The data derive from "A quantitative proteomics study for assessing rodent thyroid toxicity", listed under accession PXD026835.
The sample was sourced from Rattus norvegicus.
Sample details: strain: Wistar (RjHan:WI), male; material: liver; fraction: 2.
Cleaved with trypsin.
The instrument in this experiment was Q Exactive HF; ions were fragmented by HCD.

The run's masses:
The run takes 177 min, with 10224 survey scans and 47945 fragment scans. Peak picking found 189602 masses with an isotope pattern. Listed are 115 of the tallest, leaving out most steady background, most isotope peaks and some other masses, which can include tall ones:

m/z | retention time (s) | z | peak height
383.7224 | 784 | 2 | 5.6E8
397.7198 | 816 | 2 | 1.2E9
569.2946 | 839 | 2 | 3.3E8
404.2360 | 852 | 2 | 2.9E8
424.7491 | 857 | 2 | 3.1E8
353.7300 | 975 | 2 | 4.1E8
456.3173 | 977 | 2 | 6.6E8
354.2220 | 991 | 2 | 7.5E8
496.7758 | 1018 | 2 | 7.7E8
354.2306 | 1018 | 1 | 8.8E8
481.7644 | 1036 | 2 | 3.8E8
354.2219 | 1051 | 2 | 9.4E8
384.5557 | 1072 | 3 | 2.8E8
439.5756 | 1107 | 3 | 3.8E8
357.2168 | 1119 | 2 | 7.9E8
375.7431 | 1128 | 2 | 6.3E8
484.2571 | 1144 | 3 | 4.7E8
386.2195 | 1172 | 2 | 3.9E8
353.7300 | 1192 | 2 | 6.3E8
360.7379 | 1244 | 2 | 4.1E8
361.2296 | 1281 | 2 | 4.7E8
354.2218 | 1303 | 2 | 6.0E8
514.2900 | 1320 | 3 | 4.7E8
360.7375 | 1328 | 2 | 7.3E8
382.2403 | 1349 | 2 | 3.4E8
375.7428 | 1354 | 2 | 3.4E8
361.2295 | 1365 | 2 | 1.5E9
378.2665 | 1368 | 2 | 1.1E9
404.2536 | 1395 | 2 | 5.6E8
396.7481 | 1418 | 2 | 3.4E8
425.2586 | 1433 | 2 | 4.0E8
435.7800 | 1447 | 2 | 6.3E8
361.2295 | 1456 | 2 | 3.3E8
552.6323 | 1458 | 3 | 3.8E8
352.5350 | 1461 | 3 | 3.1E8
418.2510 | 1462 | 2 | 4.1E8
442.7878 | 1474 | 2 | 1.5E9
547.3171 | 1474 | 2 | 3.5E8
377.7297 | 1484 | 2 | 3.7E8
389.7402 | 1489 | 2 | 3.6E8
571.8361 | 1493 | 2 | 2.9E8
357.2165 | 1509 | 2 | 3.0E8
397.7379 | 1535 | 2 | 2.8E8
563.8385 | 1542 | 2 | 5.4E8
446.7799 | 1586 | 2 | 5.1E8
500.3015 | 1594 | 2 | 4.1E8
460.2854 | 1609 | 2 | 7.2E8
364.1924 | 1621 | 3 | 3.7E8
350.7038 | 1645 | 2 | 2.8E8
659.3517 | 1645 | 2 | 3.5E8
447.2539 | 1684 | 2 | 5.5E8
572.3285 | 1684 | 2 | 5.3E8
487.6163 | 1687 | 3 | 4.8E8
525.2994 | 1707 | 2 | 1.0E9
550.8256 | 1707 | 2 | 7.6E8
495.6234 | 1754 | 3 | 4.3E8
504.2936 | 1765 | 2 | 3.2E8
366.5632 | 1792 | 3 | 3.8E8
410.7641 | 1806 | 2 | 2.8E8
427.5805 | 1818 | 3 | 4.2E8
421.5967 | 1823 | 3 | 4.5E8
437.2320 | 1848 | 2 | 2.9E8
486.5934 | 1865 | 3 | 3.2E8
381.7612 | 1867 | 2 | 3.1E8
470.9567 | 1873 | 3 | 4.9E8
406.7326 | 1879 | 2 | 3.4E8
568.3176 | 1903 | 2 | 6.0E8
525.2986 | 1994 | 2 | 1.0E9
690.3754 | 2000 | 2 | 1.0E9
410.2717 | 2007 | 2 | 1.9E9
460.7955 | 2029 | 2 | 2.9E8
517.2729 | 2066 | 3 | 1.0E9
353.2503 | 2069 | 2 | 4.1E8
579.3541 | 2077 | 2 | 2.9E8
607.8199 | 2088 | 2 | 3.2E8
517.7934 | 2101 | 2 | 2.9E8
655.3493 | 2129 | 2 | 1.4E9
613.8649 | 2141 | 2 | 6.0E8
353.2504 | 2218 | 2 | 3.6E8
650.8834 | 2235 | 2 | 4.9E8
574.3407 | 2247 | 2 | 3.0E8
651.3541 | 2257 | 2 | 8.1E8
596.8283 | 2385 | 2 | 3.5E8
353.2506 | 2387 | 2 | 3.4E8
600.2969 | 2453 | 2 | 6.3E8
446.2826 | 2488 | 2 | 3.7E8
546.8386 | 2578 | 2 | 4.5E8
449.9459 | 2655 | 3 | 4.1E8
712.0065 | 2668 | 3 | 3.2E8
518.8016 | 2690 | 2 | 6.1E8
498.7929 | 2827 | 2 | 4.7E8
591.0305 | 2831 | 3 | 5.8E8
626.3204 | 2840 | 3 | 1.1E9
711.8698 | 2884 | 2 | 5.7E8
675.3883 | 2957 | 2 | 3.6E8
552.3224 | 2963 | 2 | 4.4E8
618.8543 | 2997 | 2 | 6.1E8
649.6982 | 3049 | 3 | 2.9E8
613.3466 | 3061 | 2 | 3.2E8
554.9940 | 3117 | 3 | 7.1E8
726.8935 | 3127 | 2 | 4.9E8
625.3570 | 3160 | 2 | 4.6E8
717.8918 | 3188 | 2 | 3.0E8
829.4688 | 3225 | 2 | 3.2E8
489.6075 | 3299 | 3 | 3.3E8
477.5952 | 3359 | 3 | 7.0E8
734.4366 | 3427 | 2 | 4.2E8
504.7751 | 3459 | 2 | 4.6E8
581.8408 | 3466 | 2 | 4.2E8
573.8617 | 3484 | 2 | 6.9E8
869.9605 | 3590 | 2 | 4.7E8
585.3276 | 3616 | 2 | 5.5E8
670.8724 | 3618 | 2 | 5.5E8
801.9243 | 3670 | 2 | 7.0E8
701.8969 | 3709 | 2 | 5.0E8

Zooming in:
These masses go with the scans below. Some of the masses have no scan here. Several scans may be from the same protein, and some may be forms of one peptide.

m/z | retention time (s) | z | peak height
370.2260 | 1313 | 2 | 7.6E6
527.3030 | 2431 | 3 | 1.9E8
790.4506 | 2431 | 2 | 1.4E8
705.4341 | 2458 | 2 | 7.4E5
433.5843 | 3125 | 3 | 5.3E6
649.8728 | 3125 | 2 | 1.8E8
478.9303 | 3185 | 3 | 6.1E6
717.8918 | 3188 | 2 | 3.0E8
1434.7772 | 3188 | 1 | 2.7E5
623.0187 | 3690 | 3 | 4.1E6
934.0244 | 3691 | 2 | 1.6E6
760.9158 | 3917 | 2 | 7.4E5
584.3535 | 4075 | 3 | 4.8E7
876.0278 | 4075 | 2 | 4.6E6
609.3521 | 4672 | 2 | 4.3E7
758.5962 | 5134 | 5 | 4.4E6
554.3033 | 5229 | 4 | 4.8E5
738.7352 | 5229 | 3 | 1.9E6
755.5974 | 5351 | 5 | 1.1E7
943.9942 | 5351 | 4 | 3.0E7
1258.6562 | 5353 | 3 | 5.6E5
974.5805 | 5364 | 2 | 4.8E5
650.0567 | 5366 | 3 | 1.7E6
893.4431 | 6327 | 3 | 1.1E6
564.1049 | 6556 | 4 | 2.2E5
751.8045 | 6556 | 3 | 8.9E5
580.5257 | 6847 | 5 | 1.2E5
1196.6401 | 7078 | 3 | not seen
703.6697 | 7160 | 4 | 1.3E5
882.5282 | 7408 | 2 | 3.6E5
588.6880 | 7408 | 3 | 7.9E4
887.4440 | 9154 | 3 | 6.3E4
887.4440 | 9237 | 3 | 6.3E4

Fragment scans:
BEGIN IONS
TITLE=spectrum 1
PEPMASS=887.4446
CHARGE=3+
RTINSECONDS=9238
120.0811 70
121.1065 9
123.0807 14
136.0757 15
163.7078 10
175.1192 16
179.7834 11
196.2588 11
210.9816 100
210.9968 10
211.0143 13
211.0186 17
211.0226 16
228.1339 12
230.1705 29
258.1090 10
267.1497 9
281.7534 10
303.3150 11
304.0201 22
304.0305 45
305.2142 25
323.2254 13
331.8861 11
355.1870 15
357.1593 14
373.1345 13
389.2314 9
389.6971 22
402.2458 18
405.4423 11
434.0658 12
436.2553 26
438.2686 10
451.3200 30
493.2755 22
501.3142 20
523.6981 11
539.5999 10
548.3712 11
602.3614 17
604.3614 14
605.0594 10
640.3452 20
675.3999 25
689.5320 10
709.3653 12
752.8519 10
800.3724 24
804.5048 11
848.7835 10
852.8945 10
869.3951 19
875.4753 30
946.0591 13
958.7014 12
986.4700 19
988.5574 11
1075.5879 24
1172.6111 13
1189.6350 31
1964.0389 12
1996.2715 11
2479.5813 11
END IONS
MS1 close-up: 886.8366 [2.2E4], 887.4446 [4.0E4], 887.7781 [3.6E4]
Ranked matches:
* (tmtpro)-MGFC(cam)SVQEDINSLC(cam)LTVVQR (99%)
Interpreted peaks:
imm. F	120.08
y1	175.12
intact tag	305.21
int(QED)	373.13
y3	402.25
b1	436.26
b2	493.28
y4	501.31
y5	602.36
b3	640.35
b4	800.37
b5-H2O	869.40
y7	875.48
b6	986.47
y8	988.56
y9	1075.59
y10-NH3	1172.61
y10	1189.64

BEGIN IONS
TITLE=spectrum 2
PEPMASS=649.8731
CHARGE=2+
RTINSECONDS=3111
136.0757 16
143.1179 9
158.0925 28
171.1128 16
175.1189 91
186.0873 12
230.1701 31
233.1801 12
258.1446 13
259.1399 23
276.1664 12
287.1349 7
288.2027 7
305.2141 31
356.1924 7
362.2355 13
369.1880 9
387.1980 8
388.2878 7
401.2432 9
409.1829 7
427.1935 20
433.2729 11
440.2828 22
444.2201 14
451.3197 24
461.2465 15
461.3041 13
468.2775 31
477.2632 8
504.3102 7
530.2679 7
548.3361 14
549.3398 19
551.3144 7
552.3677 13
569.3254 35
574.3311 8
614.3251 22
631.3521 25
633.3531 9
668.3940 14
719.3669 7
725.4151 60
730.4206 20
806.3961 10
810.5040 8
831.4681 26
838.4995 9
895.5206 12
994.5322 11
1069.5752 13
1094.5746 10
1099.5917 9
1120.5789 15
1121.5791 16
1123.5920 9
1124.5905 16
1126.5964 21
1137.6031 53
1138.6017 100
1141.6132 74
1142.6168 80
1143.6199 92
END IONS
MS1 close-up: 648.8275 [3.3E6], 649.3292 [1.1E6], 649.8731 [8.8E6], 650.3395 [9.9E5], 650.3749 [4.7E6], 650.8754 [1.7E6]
Ranked matches:
* (tmtpro)-YTVGLGQTR (99%)
Interpreted peaks:
imm. Y	136.08
y1-NH3	158.09
y1	175.12
int(TVG)	258.14
y2-NH3	259.14
y2	276.17
int(GQT)	287.13
intact tag	305.21
int(GLGQ)	356.19
y3-NH3	387.20
a1	440.28
y4-NH3	444.22
y4	461.25
b1	468.28
b2-H2O	551.31
b2	569.33
y5	574.33
y6-NH3	614.33
y6	631.35
b3	668.39
b4	725.42
y7	730.42
a5	810.50
y8	831.47
b5	838.50
b6	895.52

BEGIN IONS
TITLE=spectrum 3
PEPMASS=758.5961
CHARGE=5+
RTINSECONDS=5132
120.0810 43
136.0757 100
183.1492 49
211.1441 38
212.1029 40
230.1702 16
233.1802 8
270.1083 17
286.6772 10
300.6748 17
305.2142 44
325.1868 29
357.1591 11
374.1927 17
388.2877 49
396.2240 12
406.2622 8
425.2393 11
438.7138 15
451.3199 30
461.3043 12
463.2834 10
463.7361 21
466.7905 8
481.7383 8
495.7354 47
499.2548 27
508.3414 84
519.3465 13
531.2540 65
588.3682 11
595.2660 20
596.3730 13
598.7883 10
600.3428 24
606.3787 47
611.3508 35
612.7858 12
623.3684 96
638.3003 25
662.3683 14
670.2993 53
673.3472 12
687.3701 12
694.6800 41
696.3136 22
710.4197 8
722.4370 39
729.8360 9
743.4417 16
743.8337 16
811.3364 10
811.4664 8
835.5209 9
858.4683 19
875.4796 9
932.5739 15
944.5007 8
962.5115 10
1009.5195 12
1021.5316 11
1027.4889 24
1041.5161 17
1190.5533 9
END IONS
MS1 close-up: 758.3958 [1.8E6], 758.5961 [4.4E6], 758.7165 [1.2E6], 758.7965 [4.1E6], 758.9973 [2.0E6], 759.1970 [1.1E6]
Ranked matches:
* (tmtpro)-GTHM(ox)ENAYDFYK(tmtpro)PNLASEYPLVDGK(tmtpro) via the M+1 peak (98%)
Interpreted peaks:
imm. F	120.08
imm. Y	136.08
int(PL-CO)	183.15
int(PL)	211.14
int(PN)	212.10
b3++	300.67
intact tag	305.21
int(PNL)	325.19
b4++	374.19
int(PNLA)	396.22
int(PLVD)	425.24
b5++	438.71
y1	451.32
b2	463.28
y6++	466.79
b6++	495.74
y2	508.34
b7++	531.25
int(YK(tmtpro))	596.37
b3	600.34
b8++	612.79
y3	623.37
b9++	670.30
b12+++	694.68
y4	722.44
int(FYK(tmtpro))	743.44
b10++	743.83
y5	835.52
int(DFYK(tmtpro))	858.47
y6	932.57
b12++	1041.52

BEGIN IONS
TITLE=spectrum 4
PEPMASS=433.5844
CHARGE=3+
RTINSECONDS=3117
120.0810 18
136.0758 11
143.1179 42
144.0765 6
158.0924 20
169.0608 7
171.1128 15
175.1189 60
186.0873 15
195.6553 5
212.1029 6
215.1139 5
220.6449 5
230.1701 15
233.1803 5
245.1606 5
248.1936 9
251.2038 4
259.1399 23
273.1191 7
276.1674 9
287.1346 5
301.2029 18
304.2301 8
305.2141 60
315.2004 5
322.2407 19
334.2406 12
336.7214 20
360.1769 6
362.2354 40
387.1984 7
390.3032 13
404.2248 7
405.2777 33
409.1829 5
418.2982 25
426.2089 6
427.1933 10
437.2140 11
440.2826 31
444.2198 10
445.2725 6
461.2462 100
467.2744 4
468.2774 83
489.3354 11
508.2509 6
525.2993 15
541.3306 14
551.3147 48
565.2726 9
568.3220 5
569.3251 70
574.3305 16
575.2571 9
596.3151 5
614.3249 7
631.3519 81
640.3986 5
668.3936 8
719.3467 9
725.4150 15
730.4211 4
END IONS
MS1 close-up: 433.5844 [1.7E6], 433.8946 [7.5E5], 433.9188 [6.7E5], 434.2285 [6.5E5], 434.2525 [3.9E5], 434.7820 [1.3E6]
Same neutral mass as scan 2, at another charge and at about the same time. Recurring here: scan 2's b3, b4, y1, y2, y4, y5, y6 and y7.
Ranked matches:
* (tmtpro)-YTVGLGQTR (99%)
Interpreted peaks:
imm. Y	136.08
int(GL-CO)	143.12
y1-NH3	158.09
int(GL)	171.11
y1	175.12
int(GQ)	186.09
y2-NH3	259.14
y2	276.17
int(GQT)	287.13
intact tag	305.21
y3-NH3	387.20
y3	404.22
a1	440.28
y4-NH3	444.22
y4	461.25
b1	468.28
a2	541.33
b2-H2O	551.31
b2	569.33
y5	574.33
y6-NH3	614.32
y6	631.35
a3	640.40
b3	668.39
b4	725.42
y7	730.42

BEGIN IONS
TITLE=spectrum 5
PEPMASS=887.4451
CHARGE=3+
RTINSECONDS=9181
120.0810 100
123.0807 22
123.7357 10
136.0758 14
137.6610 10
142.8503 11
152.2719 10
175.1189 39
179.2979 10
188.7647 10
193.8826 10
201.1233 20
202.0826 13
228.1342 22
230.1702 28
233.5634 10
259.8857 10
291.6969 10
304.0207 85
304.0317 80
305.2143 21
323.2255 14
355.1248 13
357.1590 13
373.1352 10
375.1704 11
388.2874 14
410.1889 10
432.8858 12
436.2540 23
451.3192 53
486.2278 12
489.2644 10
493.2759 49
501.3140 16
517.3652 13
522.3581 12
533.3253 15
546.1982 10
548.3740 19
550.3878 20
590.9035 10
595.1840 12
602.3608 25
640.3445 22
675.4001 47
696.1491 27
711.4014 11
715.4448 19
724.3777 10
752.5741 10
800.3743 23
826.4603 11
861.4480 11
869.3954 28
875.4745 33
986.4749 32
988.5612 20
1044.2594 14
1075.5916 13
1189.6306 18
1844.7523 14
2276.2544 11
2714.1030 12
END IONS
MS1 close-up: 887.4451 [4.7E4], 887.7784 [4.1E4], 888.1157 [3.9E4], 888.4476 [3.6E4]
The same precursor as scan 1. Recurring here: scan 1's b6, y1, y4, y5, y7, y8, y9 and y10.
Ranked matches:
* (tmtpro)-MGFC(cam)SVQEDINSLC(cam)LTVVQR (99%)
Interpreted peaks:
imm. F	120.08
y1	175.12
intact tag	305.21
int(QED-H2O)	355.12
int(C(cam)LT-H2O)	357.16
int(QED)	373.14
int(C(cam)LT)	375.17
b1	436.25
b2	493.28
y4	501.31
y5	602.36
b3	640.34
y6	715.44
b4	800.37
b5-H2O	869.40
y7	875.47
b6	986.47
y8	988.56
y9	1075.59
y10	1189.63

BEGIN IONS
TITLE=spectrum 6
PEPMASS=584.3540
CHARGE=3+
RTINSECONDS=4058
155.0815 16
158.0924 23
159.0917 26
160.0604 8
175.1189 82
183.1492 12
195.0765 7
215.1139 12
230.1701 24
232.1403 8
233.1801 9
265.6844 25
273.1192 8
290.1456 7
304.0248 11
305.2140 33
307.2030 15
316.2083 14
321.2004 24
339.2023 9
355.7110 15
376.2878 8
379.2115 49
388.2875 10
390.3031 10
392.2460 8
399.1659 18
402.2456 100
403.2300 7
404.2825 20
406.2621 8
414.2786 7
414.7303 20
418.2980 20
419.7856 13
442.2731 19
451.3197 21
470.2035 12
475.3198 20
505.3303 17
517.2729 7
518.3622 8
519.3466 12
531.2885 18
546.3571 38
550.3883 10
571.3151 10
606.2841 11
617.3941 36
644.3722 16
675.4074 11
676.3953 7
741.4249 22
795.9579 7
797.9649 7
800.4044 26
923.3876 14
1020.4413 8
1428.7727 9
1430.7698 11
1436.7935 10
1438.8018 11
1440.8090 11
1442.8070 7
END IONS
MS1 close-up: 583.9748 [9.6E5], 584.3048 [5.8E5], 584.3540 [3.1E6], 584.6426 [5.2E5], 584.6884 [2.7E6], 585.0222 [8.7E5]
Ranked matches:
* (tmtpro)-TK(tmtpro)LPWDAVGR (99%)
Interpreted peaks:
y1-NH3	158.09
imm. W	159.09
y1	175.12
y2-NH3	215.11
y2	232.14
intact tag	305.21
int(PWD)	399.17
y4	402.25
b1	406.26
b2++	419.79
int(PWDA)	470.20
y5	517.27
b6++	675.41
y7	800.40

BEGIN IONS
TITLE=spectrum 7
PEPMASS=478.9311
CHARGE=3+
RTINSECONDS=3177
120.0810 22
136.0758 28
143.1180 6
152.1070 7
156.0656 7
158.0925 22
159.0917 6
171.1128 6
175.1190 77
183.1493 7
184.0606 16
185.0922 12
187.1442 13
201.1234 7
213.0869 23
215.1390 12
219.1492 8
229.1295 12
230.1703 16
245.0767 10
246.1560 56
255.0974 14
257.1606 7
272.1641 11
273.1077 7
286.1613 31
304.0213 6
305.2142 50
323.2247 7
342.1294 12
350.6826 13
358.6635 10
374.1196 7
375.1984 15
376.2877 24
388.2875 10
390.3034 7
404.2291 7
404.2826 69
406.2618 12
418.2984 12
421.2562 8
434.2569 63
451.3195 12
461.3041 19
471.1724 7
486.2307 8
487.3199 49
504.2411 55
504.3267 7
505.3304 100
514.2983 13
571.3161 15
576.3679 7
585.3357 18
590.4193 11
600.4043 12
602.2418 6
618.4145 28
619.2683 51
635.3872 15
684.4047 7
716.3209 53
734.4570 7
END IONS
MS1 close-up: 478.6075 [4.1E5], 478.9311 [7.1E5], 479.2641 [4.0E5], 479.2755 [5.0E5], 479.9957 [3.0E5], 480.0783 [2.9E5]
Ranked matches:
* (tmtpro)-VTLTPDEEAR (99%)
Interpreted peaks:
y1-NH3	158.09
y1	175.12
int(PD-CO)	185.09
int(TL-CO)	187.14
int(PD)	213.09
int(TL)	215.14
y2-NH3	229.13
int(DE)	245.08
y2	246.16
intact tag	305.21
int(PDE)	342.13
y6++	358.66
int(DEE)	374.12
y3	375.20
a1	376.29
b1	404.28
int(PDEE)	471.17
y4-H2O	486.23
b2-H2O	487.32
y4	504.24
b2	505.33
a3	590.42
b3-H2O	600.40
y5-NH3	602.24
b3	618.41
y5	619.27
y6	716.32

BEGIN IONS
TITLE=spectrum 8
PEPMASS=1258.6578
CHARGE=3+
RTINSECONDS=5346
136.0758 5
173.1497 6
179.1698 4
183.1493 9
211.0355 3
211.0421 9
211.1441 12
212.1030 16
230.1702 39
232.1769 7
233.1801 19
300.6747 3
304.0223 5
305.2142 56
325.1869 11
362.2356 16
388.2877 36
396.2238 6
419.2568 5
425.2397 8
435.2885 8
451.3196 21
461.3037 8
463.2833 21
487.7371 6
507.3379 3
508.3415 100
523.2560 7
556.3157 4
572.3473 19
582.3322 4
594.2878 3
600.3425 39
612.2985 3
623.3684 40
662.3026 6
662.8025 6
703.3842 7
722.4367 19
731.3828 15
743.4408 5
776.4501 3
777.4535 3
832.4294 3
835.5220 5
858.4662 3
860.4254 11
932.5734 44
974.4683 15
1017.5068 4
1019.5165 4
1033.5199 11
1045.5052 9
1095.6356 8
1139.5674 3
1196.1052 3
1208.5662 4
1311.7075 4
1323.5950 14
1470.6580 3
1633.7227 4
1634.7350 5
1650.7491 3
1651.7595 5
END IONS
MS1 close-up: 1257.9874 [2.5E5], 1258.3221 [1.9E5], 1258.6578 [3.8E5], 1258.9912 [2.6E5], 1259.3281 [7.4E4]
Ranked matches:
* (tmtpro)-GTHMENAYDFYK(tmtpro)PNLASEYPLVDGK(tmtpro) via the M+2 peak (95%)
* (tmtpro)-GTHMENAYDFYK(tmtpro)PN(deam)LASEYPLVDGK(tmtpro) via the M+1 peak (5%)
Interpreted peaks under the best match:
imm. Y	136.08
int(PL-CO)	183.15
int(PL)	211.14
int(PN)	212.10
b3++	300.67
intact tag	305.21
int(PNL)	325.19
b1	362.24
int(PNLA)	396.22
int(PLVD)	425.24
a2	435.29
y1	451.32
b2	463.28
b6++	487.74
y2	508.34
b7++	523.26
a3	572.35
b3-H2O	582.33
b3	600.34
int(PNLASE)	612.30
y3	623.37
b9++	662.30
b9++ M+1	662.80
a4	703.38
y4	722.44
b4	731.38
int(FYK(tmtpro))	743.44
a5	832.43
y5	835.52
int(DFYK(tmtpro))	858.47
b5	860.43
y6	932.57
b6	974.47
a7	1017.51
b12++	1033.52
b7	1045.51
y7	1095.64
b8	1208.57
y9	1311.71
b9	1323.60
b10	1470.66
b11	1633.72
b11 M+1	1634.74

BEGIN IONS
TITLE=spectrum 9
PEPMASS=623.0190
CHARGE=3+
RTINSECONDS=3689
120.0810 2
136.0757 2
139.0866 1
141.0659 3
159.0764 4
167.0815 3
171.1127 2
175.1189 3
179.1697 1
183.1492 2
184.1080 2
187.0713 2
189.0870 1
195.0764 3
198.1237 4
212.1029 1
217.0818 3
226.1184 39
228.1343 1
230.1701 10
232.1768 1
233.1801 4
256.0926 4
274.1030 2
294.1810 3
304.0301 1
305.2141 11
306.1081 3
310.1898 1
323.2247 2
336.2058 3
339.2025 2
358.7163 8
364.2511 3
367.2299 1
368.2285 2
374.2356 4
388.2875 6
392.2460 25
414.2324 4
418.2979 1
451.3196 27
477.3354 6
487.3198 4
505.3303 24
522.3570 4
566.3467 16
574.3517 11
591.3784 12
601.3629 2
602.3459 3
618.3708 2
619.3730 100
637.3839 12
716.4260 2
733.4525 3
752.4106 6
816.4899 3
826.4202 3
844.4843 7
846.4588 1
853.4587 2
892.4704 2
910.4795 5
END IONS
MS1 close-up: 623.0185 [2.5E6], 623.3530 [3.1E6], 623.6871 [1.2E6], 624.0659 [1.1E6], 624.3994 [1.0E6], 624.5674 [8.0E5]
Ranked matches:
* (tmtpro)-SLNPQLGTDADK(tmtpro) (99%)
Interpreted peaks:
int(GT-H2O)	141.07
int(GT)	159.08
int(LG)	171.11
int(NP-CO)	184.11
int(DA)	187.07
int(TD-CO)	189.09
int(PQ-CO)	198.12
int(NP)	212.10
int(TD)	217.08
int(PQ)	226.12
int(LN)	228.13
int(GTD-H2O)	256.09
int(GTD)	274.10
intact tag	305.21
y3-H2O++	310.19
int(PQL)	339.20
a1	364.25
b1	392.25
y1	451.32
a2	477.34
b2-H2O	487.32
b2	505.33
y2	566.35
a3	591.38
b3-H2O	601.36
b3-NH3	602.35
b3	619.37
y3	637.38
b4	716.43
y4	752.41
a5	816.49
b5	844.48
y5	853.46
y6-H2O	892.47
y6	910.48

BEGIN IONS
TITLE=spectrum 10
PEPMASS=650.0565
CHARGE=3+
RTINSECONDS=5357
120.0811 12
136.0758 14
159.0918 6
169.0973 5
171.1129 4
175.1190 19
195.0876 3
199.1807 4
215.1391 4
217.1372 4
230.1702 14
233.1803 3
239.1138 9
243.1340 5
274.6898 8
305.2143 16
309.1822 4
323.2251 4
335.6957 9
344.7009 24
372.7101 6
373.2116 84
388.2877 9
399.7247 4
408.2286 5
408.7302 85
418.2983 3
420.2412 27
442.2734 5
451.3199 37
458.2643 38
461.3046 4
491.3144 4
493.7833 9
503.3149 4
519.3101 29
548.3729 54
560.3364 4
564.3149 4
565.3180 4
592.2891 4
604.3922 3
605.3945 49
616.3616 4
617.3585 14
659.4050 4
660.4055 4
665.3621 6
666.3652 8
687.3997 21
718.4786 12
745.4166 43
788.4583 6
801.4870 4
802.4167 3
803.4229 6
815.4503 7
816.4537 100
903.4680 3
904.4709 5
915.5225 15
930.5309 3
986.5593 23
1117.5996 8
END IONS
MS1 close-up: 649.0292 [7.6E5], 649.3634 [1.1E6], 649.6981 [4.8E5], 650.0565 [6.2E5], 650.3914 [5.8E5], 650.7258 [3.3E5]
Ranked matches:
* (tmtpro)-PTGGAGAVAMLIGPK(tmtpro) (99%)
Interpreted peaks:
y2++	274.69
intact tag	305.21
y1	451.32
b2	503.31
y2	548.37
b3	560.34
y3	605.39
b4	617.36
y4	718.48
b6	745.42
a7	788.46
b7	816.45
b8	915.52
b9	986.56
b10	1117.60

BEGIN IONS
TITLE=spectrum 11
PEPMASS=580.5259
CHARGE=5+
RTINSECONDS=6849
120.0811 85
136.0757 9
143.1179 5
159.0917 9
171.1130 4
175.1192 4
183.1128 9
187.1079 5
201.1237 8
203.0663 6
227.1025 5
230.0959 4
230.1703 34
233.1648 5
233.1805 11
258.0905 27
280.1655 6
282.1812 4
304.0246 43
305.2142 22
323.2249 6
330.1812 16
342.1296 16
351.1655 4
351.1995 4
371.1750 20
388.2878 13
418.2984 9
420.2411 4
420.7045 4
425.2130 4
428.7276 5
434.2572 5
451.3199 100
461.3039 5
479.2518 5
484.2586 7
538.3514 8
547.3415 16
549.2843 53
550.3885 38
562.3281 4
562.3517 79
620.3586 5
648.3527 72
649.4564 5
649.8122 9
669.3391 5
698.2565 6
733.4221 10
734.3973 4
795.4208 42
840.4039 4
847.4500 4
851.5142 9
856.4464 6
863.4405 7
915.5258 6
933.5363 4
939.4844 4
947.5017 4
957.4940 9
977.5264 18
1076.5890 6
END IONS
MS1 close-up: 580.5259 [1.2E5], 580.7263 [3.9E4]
Ranked matches:
* (tmtpro)-EDVFLSVPC(cam)ILGQNGISDVVK(tmtpro) via the M+1 peak (85%)
Interpreted peaks:
imm. F	120.08
int(LG-CO)	143.12
int(LG)	171.11
int(LS-H2O)	183.11
int(SV)	187.11
int(LS)	201.12
int(SD)	203.07
int(PC(cam)-CO)	230.10
int(PC(cam))	258.09
intact tag	305.21
int(PC(cam)I)	371.18
b1	434.26
y1	451.32
int(PC(cam)IL)	484.26
b2	549.28
y2	550.39
a3	620.36
b3	648.35
y3	649.46
int(PC(cam)ILGQ)	669.34
b4	795.42
y5	851.51
b6-H2O	977.53
b7-H2O	1076.59

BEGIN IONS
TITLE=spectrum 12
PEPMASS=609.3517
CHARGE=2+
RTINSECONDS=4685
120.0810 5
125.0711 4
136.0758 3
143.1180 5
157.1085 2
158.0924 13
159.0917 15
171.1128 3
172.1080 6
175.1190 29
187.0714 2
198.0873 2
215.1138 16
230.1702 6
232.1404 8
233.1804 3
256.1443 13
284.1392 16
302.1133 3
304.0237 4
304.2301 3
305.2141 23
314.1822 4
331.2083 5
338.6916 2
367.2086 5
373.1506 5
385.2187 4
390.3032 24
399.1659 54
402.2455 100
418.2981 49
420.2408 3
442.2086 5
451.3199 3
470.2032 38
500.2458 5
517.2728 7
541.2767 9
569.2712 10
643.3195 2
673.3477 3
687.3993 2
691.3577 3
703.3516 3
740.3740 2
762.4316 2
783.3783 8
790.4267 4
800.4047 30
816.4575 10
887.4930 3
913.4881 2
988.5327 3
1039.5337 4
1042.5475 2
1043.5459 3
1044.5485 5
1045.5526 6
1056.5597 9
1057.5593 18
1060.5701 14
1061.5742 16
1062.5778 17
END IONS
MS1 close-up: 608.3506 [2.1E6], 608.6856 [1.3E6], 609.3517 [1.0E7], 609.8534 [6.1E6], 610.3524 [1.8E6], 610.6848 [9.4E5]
Relative to scan 6, this peptide measures about 533.35 Da lighter. Recurring here: scan 6's y1, y2, y4, y5 and y7.
Ranked matches:
* (tmtpro)-LPWDAVGR (99%)
Interpreted peaks:
int(AV-CO)	143.12
y1-H2O	157.11
y1-NH3	158.09
imm. W	159.09
int(AV)	171.11
y1	175.12
int(DA)	187.07
y2-NH3	215.11
y2	232.14
int(PW-CO)	256.14
int(PW)	284.14
int(WD)	302.11
intact tag	305.21
y3-NH3	314.18
y3	331.21
int(WDA)	373.15
y4-NH3	385.22
a1	390.30
int(PWD)	399.17
y4	402.25
b1	418.30
int(PWDA)	470.20
y5-NH3	500.25
y5	517.27
int(PWDAV)	569.27
y6	703.35
y7-NH3	783.38
y7	800.40
b4	816.46
b5	887.49

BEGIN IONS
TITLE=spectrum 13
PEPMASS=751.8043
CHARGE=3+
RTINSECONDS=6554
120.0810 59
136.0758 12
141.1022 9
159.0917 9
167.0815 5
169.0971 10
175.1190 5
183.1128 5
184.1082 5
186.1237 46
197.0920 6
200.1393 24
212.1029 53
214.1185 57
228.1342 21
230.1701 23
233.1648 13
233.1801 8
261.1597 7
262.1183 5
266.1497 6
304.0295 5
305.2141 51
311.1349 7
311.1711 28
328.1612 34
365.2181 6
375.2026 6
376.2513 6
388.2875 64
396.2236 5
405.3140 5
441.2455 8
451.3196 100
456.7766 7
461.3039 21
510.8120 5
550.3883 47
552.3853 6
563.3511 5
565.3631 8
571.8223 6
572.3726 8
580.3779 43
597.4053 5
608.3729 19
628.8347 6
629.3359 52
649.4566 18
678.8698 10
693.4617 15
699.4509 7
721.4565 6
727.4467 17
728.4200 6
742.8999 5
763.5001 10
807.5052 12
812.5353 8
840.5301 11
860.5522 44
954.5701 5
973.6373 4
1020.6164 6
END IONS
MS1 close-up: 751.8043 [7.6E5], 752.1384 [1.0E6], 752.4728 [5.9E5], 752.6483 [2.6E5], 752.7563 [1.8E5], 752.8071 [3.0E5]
Ranked matches:
* NVNIFK(tmtpro)FIIPNVVK(tmtpro) (99%)
Interpreted peaks:
imm. F	120.08
a2	186.12
b2-NH3	197.09
b2	214.12
intact tag	305.21
b3-NH3	311.13
int(PNV)	311.17
b3	328.16
int(NIF)	375.20
b4	441.25
y1	451.32
b6++	510.81
y2	550.39
y3	649.46
int(IFK(tmtpro))	693.46
int(FK(tmtpro)F)	727.45
y4	763.50
int(NIFK(tmtpro))	807.51
int(IFK(tmtpro)F)	840.53
y5	860.55
y6	973.64
b6	1020.62

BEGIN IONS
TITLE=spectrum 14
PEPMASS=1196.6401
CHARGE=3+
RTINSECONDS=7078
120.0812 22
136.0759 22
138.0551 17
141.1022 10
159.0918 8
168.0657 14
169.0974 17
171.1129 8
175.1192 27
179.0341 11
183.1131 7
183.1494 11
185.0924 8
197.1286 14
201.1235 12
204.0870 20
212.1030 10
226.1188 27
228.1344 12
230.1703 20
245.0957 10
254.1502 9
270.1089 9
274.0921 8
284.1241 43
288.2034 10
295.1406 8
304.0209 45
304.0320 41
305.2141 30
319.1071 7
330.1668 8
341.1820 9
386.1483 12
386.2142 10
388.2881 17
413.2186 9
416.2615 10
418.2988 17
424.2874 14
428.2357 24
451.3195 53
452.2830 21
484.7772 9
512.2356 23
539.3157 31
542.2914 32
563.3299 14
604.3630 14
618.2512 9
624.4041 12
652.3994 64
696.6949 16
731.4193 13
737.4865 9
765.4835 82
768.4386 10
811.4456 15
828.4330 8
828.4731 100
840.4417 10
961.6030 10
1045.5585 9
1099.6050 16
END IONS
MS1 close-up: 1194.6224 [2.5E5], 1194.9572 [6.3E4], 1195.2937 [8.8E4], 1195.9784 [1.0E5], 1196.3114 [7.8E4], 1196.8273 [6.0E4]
Ranked matches:
* (tmtpro)-FSLLPVGSPADIDLTPQC(cam)TGLGN(deam)VPPAFQLR via the M+2 peak (80%)
Interpreted peaks:
imm. F	120.08
y1	175.12
int(GLG)	228.13
int(PVG)	254.15
int(PAD)	284.12
y2	288.20
intact tag	305.21
int(C(cam)TG)	319.11
int(DLT)	330.17
int(PVGS)	341.18
int(PQC(cam))	386.15
int(PPAF)	413.22
y3	416.26
a1	424.29
b1	452.28
int(PADID)	512.24
b2	539.32
y4	563.33
a3	624.40
b3	652.40
y6	731.42
a4	737.49
b4	765.48
y7-NH3	811.45
y7	828.47
b6	961.60

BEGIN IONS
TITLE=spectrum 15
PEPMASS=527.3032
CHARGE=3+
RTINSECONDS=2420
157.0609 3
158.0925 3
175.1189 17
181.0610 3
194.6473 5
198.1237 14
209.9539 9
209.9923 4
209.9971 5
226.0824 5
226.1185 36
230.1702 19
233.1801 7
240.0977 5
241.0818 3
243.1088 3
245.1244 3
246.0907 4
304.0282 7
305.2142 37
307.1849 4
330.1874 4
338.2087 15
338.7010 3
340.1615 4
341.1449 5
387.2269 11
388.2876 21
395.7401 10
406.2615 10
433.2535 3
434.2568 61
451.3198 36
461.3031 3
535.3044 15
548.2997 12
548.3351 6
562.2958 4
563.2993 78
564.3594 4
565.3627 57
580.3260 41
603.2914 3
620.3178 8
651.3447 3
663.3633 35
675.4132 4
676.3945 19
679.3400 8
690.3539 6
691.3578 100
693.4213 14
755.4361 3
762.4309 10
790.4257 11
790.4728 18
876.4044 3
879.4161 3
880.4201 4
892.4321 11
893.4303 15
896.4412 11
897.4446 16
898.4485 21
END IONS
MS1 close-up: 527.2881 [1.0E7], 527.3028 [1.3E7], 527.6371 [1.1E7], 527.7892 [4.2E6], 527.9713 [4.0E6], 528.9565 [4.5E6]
Ranked matches:
* (tmtpro)-EEQVPQNK(tmtpro) (99%)
Interpreted peaks:
int(PQ-CO)	198.12
int(PQ)	226.12
int(QN)	243.11
intact tag	305.21
y3-NH3++	338.70
int(PQN)	340.16
y4-NH3++	387.23
y4++	395.74
a1	406.26
b1	434.26
y1	451.32
a2	535.30
y2-NH3	548.34
b2	563.30
y2	565.36
a3	663.36
y3-H2O	675.41
y3-NH3	676.39
b3	691.36
y3	693.42
a4	762.43
b4	790.43
y4	790.47

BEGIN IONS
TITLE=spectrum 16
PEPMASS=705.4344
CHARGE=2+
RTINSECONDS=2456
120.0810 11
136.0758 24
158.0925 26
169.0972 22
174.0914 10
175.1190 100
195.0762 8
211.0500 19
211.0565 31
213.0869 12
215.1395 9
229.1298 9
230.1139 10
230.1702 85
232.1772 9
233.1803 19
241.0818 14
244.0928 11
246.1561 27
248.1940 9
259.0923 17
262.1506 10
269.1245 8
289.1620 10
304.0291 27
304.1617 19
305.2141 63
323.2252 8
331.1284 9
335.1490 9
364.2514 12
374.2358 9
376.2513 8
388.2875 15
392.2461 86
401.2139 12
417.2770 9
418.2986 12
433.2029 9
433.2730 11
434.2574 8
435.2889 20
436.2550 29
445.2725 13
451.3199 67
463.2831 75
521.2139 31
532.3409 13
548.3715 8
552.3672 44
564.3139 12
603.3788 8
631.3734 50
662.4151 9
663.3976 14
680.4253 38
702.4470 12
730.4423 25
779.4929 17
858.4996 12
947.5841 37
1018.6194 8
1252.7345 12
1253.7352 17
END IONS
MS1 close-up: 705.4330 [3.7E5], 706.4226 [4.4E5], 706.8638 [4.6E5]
Ranked matches:
* (tmtpro)-SAPAVQTK(tmtpro) (99%)
Interpreted peaks:
intact tag	305.21
a1	364.25
b1	392.25
a2	435.29
b2-H2O	445.27
y1	451.32
b2	463.28
a3	532.34
y2	552.37
a4	603.38
b4	631.37
y3-H2O	662.42
y3-NH3	663.40
y3	680.43
a5	702.45
b5	730.44
y4	779.49
b6	858.50
y6	947.58
y7	1018.62

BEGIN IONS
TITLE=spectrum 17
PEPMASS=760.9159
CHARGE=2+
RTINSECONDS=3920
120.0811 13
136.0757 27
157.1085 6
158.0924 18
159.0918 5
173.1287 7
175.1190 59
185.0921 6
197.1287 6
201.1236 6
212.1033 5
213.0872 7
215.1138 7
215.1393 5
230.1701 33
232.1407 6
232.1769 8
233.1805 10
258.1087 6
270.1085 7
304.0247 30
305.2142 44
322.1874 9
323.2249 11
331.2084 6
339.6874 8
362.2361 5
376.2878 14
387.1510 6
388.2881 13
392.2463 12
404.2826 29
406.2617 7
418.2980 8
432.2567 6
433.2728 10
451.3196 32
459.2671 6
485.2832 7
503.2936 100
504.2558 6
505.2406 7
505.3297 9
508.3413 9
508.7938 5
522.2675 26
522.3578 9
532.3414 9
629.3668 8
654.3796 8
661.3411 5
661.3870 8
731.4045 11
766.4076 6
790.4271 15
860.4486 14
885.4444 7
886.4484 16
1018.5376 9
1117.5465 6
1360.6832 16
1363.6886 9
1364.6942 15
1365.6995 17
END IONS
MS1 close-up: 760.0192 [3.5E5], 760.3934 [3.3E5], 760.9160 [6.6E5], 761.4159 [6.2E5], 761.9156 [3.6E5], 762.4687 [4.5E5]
Ranked matches:
* (tmtpro)-VQEELDATVGR (99%)
Interpreted peaks:
y1-H2O	157.11
y1-NH3	158.09
y1	175.12
y2-NH3	215.11
y2	232.14
intact tag	305.21
y3	331.21
a1	376.29
int(QEE)	387.15
b1	404.28
y4	432.26
y5-H2O	485.28
y5	503.29
b2	532.34
b3	661.39
y7	731.40
b4	790.43
y8	860.45
b6	1018.54
y10	1117.55

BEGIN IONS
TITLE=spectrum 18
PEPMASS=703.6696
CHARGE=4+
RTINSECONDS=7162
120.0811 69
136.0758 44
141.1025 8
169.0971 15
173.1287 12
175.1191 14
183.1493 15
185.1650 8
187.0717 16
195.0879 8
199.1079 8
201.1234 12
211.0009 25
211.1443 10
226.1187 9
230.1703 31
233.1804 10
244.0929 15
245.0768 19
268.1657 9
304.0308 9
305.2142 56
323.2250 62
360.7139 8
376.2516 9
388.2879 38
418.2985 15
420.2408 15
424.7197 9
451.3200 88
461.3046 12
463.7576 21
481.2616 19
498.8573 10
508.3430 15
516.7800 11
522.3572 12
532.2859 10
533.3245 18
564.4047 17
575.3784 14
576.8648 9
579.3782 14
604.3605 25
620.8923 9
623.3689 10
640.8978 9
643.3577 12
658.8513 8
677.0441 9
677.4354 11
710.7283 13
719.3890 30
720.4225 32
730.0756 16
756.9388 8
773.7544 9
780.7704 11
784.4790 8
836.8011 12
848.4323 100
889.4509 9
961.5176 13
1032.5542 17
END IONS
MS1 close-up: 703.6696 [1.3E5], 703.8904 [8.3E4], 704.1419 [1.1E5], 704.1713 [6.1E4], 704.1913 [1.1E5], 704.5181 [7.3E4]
Ranked matches:
* (tmtpro)-DLADELALVDVIEDK(tmtpro)LK(tmtpro) (99%)
Interpreted peaks:
intact tag	305.21
b1	420.24
y1	451.32
y3++	498.86
b2	533.32
y2	564.40
b3	604.36
y5++	620.89
y6++	677.44
b4	719.39
y8++	784.48
b5	848.43
b6	961.52
b7	1032.55

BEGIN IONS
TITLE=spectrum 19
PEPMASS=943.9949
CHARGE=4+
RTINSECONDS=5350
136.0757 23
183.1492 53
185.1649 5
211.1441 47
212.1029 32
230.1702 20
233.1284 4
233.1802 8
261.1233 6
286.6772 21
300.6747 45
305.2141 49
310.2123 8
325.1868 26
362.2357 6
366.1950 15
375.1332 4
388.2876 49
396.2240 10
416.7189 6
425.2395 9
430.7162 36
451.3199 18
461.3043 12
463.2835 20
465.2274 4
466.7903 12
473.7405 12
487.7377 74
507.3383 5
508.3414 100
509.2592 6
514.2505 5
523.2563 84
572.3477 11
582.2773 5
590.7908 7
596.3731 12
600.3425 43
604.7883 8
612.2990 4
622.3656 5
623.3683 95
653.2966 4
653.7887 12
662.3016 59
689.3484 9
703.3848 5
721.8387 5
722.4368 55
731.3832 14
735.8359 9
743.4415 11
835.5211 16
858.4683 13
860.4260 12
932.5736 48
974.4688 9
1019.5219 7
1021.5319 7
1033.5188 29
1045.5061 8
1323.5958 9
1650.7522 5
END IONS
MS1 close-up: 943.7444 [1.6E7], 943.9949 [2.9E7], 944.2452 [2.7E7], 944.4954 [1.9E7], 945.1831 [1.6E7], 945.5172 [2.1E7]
Ranked matches:
* (tmtpro)-GTHMENAYDFYK(tmtpro)PNLASEYPLVDGK(tmtpro) via the M+1 peak (98%)
Interpreted peaks:
imm. Y	136.08
int(PL-CO)	183.15
int(PL)	211.14
int(PN)	212.10
int(YP-CO)	233.13
int(YP)	261.12
b3++	300.67
intact tag	305.21
int(PLV)	310.21
int(PNL)	325.19
b1	362.24
b4++	366.20
int(MEN)	375.13
int(PNLA)	396.22
int(PLVD)	425.24
b5++	430.72
y1	451.32
b2	463.28
y6++	466.79
b6++	487.74
y2	508.34
b7-H2O++	514.25
b7++	523.26
a3	572.35
int(YK(tmtpro))	596.37
b3	600.34
b8++	604.79
int(PNLASE)	612.30
y3	623.37
b9-H2O++	653.30
b9-NH3++	653.79
b9++	662.30
b12+++	689.35
a4	703.38
y4	722.44
b4	731.38
b10++	735.84
int(FYK(tmtpro))	743.44
y5	835.52
int(DFYK(tmtpro))	858.47
b5	860.43
y6	932.57
b6	974.47
b12++	1033.52
b7	1045.51
b9	1323.60

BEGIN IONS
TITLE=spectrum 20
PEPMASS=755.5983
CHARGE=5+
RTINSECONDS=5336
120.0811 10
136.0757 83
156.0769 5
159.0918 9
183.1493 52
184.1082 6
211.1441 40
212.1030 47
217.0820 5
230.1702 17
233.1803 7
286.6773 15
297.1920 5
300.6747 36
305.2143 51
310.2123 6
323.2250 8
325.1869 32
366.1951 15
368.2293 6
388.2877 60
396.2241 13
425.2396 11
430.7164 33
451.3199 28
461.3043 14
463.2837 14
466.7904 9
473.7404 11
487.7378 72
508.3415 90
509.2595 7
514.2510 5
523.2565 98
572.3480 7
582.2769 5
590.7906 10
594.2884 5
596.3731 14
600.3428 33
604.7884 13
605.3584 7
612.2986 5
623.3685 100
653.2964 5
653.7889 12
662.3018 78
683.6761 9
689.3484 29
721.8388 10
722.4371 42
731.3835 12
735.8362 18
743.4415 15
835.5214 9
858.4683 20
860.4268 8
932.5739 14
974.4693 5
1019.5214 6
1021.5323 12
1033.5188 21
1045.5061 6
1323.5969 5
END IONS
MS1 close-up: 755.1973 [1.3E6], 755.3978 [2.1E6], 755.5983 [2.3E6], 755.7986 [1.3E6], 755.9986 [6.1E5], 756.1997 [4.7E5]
Ranked matches:
* (tmtpro)-GTHMENAYDFYK(tmtpro)PNLASEYPLVDGK(tmtpro) via the M+2 peak (98%)
Interpreted peaks:
imm. F	120.08
imm. Y	136.08
int(PL-CO)	183.15
int(PN-CO)	184.11
int(PL)	211.14
int(PN)	212.10
int(SE)	217.08
b3++	300.67
intact tag	305.21
int(PLV)	310.21
int(PNL)	325.19
b4++	366.20
int(PNLA)	396.22
int(PLVD)	425.24
b5++	430.72
y1	451.32
b2	463.28
y6++	466.79
b6++	487.74
y2	508.34
b7-H2O++	514.25
b7++	523.26
a3	572.35
int(YK(tmtpro))	596.37
b3	600.34
b8++	604.79
y3-H2O	605.36
int(PNLASE)	612.30
y3	623.37
b9-H2O++	653.30
b9-NH3++	653.79
b9++	662.30
b12+++	689.35
y4	722.44
b4	731.38
b10++	735.84
int(FYK(tmtpro))	743.44
y5	835.52
int(DFYK(tmtpro))	858.47
b5	860.43
y6	932.57
b6	974.47
b12++	1033.52
b7	1045.51
b9	1323.60

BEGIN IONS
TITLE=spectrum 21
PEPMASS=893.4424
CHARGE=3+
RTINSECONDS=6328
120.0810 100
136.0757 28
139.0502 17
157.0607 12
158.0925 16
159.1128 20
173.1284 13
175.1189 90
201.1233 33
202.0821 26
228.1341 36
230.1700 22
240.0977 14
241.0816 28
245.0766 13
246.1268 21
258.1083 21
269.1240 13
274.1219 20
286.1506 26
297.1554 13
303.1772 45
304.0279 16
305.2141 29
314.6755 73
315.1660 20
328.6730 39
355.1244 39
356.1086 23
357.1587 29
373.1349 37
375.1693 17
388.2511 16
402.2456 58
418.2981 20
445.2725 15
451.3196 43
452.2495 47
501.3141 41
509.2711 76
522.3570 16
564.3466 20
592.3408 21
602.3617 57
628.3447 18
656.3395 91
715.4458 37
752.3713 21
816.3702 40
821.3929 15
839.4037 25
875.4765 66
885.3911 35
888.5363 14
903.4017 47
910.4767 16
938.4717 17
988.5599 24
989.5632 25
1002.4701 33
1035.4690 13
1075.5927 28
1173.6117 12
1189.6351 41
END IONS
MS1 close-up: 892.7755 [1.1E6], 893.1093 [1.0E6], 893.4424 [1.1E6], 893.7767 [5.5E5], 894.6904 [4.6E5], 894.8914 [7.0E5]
Ranked matches:
* (tmtpro)-M(ox)GFC(cam)SVQEDINSLC(cam)LTVVQR via the M+2 peak (98%)
Interpreted peaks:
imm. F	120.08
y1-NH3	158.09
int(SL-CO)	173.13
y1	175.12
int(SL)	201.12
int(NS)	202.08
int(VQ)	228.13
int(QE-H2O)	240.10
int(ED)	245.08
int(LC(cam)-CO)	246.13
int(QE)	258.11
int(LC(cam))	274.12
y2-NH3	286.15
int(SVQ-H2O)	297.16
y2	303.18
intact tag	305.21
int(SVQ)	315.17
int(QED-H2O)	355.12
int(C(cam)LT-H2O)	357.16
int(QED)	373.13
int(C(cam)LT)	375.17
y3	402.25
b2-CH4SO	445.27
b1	452.25
y4	501.31
b2	509.27
b3-CH4SO	592.34
y5	602.36
a3	628.34
b3	656.34
y6	715.45
b4-CH4SO	752.37
b4	816.37
b5-CH4SO	839.40
y7	875.48
b5-H2O	885.39
b5	903.40
b6-CH4SO	938.47
y8	988.56
y8 M+1	989.56
b6	1002.47
y9	1075.59
y10	1189.64

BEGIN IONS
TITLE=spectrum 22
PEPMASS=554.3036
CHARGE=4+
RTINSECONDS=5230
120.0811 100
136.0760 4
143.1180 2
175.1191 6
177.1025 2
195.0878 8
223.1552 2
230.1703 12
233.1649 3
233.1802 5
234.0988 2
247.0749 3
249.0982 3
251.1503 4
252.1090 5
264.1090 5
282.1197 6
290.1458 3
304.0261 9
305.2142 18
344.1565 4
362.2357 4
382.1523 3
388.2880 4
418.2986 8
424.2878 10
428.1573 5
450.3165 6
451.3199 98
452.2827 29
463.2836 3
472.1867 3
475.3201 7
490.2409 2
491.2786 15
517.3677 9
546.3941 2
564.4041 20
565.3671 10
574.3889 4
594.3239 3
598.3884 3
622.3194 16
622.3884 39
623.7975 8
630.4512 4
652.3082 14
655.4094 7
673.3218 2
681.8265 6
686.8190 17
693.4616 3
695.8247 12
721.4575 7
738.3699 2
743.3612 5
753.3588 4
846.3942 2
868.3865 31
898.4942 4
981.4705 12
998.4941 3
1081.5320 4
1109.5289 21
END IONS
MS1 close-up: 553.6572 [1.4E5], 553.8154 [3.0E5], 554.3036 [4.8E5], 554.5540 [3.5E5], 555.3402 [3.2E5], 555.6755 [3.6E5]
Ranked matches:
* (tmtpro)-GEMMDLQHGSLFLK(tmtpro) (99%)
Interpreted peaks:
imm. F	120.08
int(HG)	195.09
int(MD)	247.07
int(HGS-H2O)	264.11
int(HGS)	282.12
intact tag	305.21
b1	362.24
y1	451.32
a2	463.28
b2	491.28
y2-H2O	546.39
y2	564.40
a3	594.32
b3	622.32
b8++	623.80
b9++	652.31
b10-H2O++	686.82
y3-H2O	693.46
b10++	695.82
b11-H2O++	743.36
b4	753.36
b5	868.39
b6	981.47
a7	1081.53
b7	1109.53

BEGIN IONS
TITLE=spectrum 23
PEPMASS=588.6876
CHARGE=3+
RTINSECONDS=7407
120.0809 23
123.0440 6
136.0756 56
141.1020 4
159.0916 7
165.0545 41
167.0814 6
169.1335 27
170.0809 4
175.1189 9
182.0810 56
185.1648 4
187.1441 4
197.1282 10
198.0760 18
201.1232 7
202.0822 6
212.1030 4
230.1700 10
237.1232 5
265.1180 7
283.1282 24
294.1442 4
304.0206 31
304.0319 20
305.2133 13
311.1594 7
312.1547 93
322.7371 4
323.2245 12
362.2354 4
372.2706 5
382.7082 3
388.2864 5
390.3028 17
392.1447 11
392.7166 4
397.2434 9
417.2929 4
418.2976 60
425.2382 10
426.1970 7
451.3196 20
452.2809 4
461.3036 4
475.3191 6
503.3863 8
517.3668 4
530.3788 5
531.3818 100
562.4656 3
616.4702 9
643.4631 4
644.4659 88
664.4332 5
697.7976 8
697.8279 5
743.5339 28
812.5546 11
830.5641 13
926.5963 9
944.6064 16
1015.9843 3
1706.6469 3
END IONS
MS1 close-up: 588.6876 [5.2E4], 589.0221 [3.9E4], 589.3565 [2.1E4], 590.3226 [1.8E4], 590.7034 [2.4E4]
Ranked matches:
* (tmtpro)-LLIVSNPVDILTY (90%)
* (tmtpro)-IIIVSNPVDILTY (5%)
Interpreted peaks under the best match:
imm. Y	136.08
int(PV-CO)	169.13
y1	182.08
int(PV)	197.13
int(SN)	202.08
int(NP)	212.10
y2-H2O	265.12
y2	283.13
intact tag	305.21
int(PVD)	312.15
a1	390.30
b1	418.30
int(PVDI)	425.24
int(NPVD)	426.20
a2	503.39
b2	531.38
a3	616.47
b3	644.47
b4	743.53
b5-H2O	812.55
b5	830.56
b6-H2O	926.60
b6	944.61

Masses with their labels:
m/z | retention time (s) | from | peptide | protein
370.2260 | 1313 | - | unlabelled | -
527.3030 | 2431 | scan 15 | (tmtpro)-EEQVPQNK(tmtpro) | Ldha
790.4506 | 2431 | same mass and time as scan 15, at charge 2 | (tmtpro)-EEQVPQNK(tmtpro) | Ldha
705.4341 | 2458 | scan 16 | (tmtpro)-SAPAVQTK(tmtpro) | Hadhb
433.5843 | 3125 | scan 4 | (tmtpro)-YTVGLGQTR | Hmgcs2
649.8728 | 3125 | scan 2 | (tmtpro)-YTVGLGQTR | Hmgcs2
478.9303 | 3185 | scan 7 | (tmtpro)-VTLTPDEEAR | Ldha
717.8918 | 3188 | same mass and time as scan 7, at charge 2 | (tmtpro)-VTLTPDEEAR | Ldha
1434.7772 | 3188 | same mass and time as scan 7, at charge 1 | (tmtpro)-VTLTPDEEAR | Ldha
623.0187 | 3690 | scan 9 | (tmtpro)-SLNPQLGTDADK(tmtpro) | Ldha
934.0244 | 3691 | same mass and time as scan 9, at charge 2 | (tmtpro)-SLNPQLGTDADK(tmtpro) | Ldha
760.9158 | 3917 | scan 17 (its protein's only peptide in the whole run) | (tmtpro)-VQEELDATVGR | Cyp2t1 (rests on one peptide)
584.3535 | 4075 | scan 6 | (tmtpro)-TK(tmtpro)LPWDAVGR | Hmgcs2
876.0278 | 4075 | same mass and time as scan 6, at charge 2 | (tmtpro)-TK(tmtpro)LPWDAVGR | Hmgcs2
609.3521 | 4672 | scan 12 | (tmtpro)-LPWDAVGR | Hmgcs2
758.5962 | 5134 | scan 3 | (tmtpro)-GTHM(ox)ENAYDFYK(tmtpro)PNLASEYPLVDGK(tmtpro) via the M+1 peak | Hmgcs2
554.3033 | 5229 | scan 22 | (tmtpro)-GEMMDLQHGSLFLK(tmtpro) | Ldha
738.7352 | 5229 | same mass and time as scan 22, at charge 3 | (tmtpro)-GEMMDLQHGSLFLK(tmtpro) | Ldha
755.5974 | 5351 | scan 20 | (tmtpro)-GTHMENAYDFYK(tmtpro)PNLASEYPLVDGK(tmtpro) via the M+2 peak | Hmgcs2
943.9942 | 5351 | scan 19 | (tmtpro)-GTHMENAYDFYK(tmtpro)PNLASEYPLVDGK(tmtpro) via the M+1 peak | Hmgcs2
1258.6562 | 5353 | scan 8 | (tmtpro)-GTHMENAYDFYK(tmtpro)PNLASEYPLVDGK(tmtpro) via the M+2 peak | Hmgcs2
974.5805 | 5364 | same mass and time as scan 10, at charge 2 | (tmtpro)-PTGGAGAVAMLIGPK(tmtpro) | Hmgcs2
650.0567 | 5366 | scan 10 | (tmtpro)-PTGGAGAVAMLIGPK(tmtpro) | Hmgcs2
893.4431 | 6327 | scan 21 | (tmtpro)-M(ox)GFC(cam)SVQEDINSLC(cam)LTVVQR via the M+2 peak | Hmgcs2
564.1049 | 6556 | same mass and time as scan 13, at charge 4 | NVNIFK(tmtpro)FIIPNVVK(tmtpro) | Ldha
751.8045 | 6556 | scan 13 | NVNIFK(tmtpro)FIIPNVVK(tmtpro) | Ldha
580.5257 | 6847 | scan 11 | (tmtpro)-EDVFLSVPC(cam)ILGQNGISDVVK(tmtpro) via the M+1 peak | Ldha
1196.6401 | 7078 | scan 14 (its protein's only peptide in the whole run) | (tmtpro)-FSLLPVGSPADIDLTPQC(cam)TGLGN(deam)VPPAFQLR via the M+2 peak (uncertain) | Cyp2t1, if the peptide is right (rests on one peptide)
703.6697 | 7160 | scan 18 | (tmtpro)-DLADELALVDVIEDK(tmtpro)LK(tmtpro) | Ldha
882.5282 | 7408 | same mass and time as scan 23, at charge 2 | (tmtpro)-LLIVSNPVDILTY | Ldha
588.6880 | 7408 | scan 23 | (tmtpro)-LLIVSNPVDILTY | Ldha
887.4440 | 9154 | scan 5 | (tmtpro)-MGFC(cam)SVQEDINSLC(cam)LTVVQR | Hmgcs2
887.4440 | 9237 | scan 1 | (tmtpro)-MGFC(cam)SVQEDINSLC(cam)LTVVQR | Hmgcs2

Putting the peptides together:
- Scans 1, 2, 3, 4, 5, 6, 8, 10, 12, 19, 20 and 21: 6 peptides of Hydroxymethylglutaryl-CoA synthase, mitochondrial (Hmgcs2, P22791). These scans cover residues 84-112, 117-126, 207-221 and 232-256 of its 508 residues.
- Scans 7, 9, 11, 13, 15, 18, 22 and 23: 8 peptides of L-lactate dehydrogenase A chain (Ldha, P04642). These scans cover residues 15-22, 43-73, 113-126, 133-145, 213-224 and 285-315 of its 332 residues.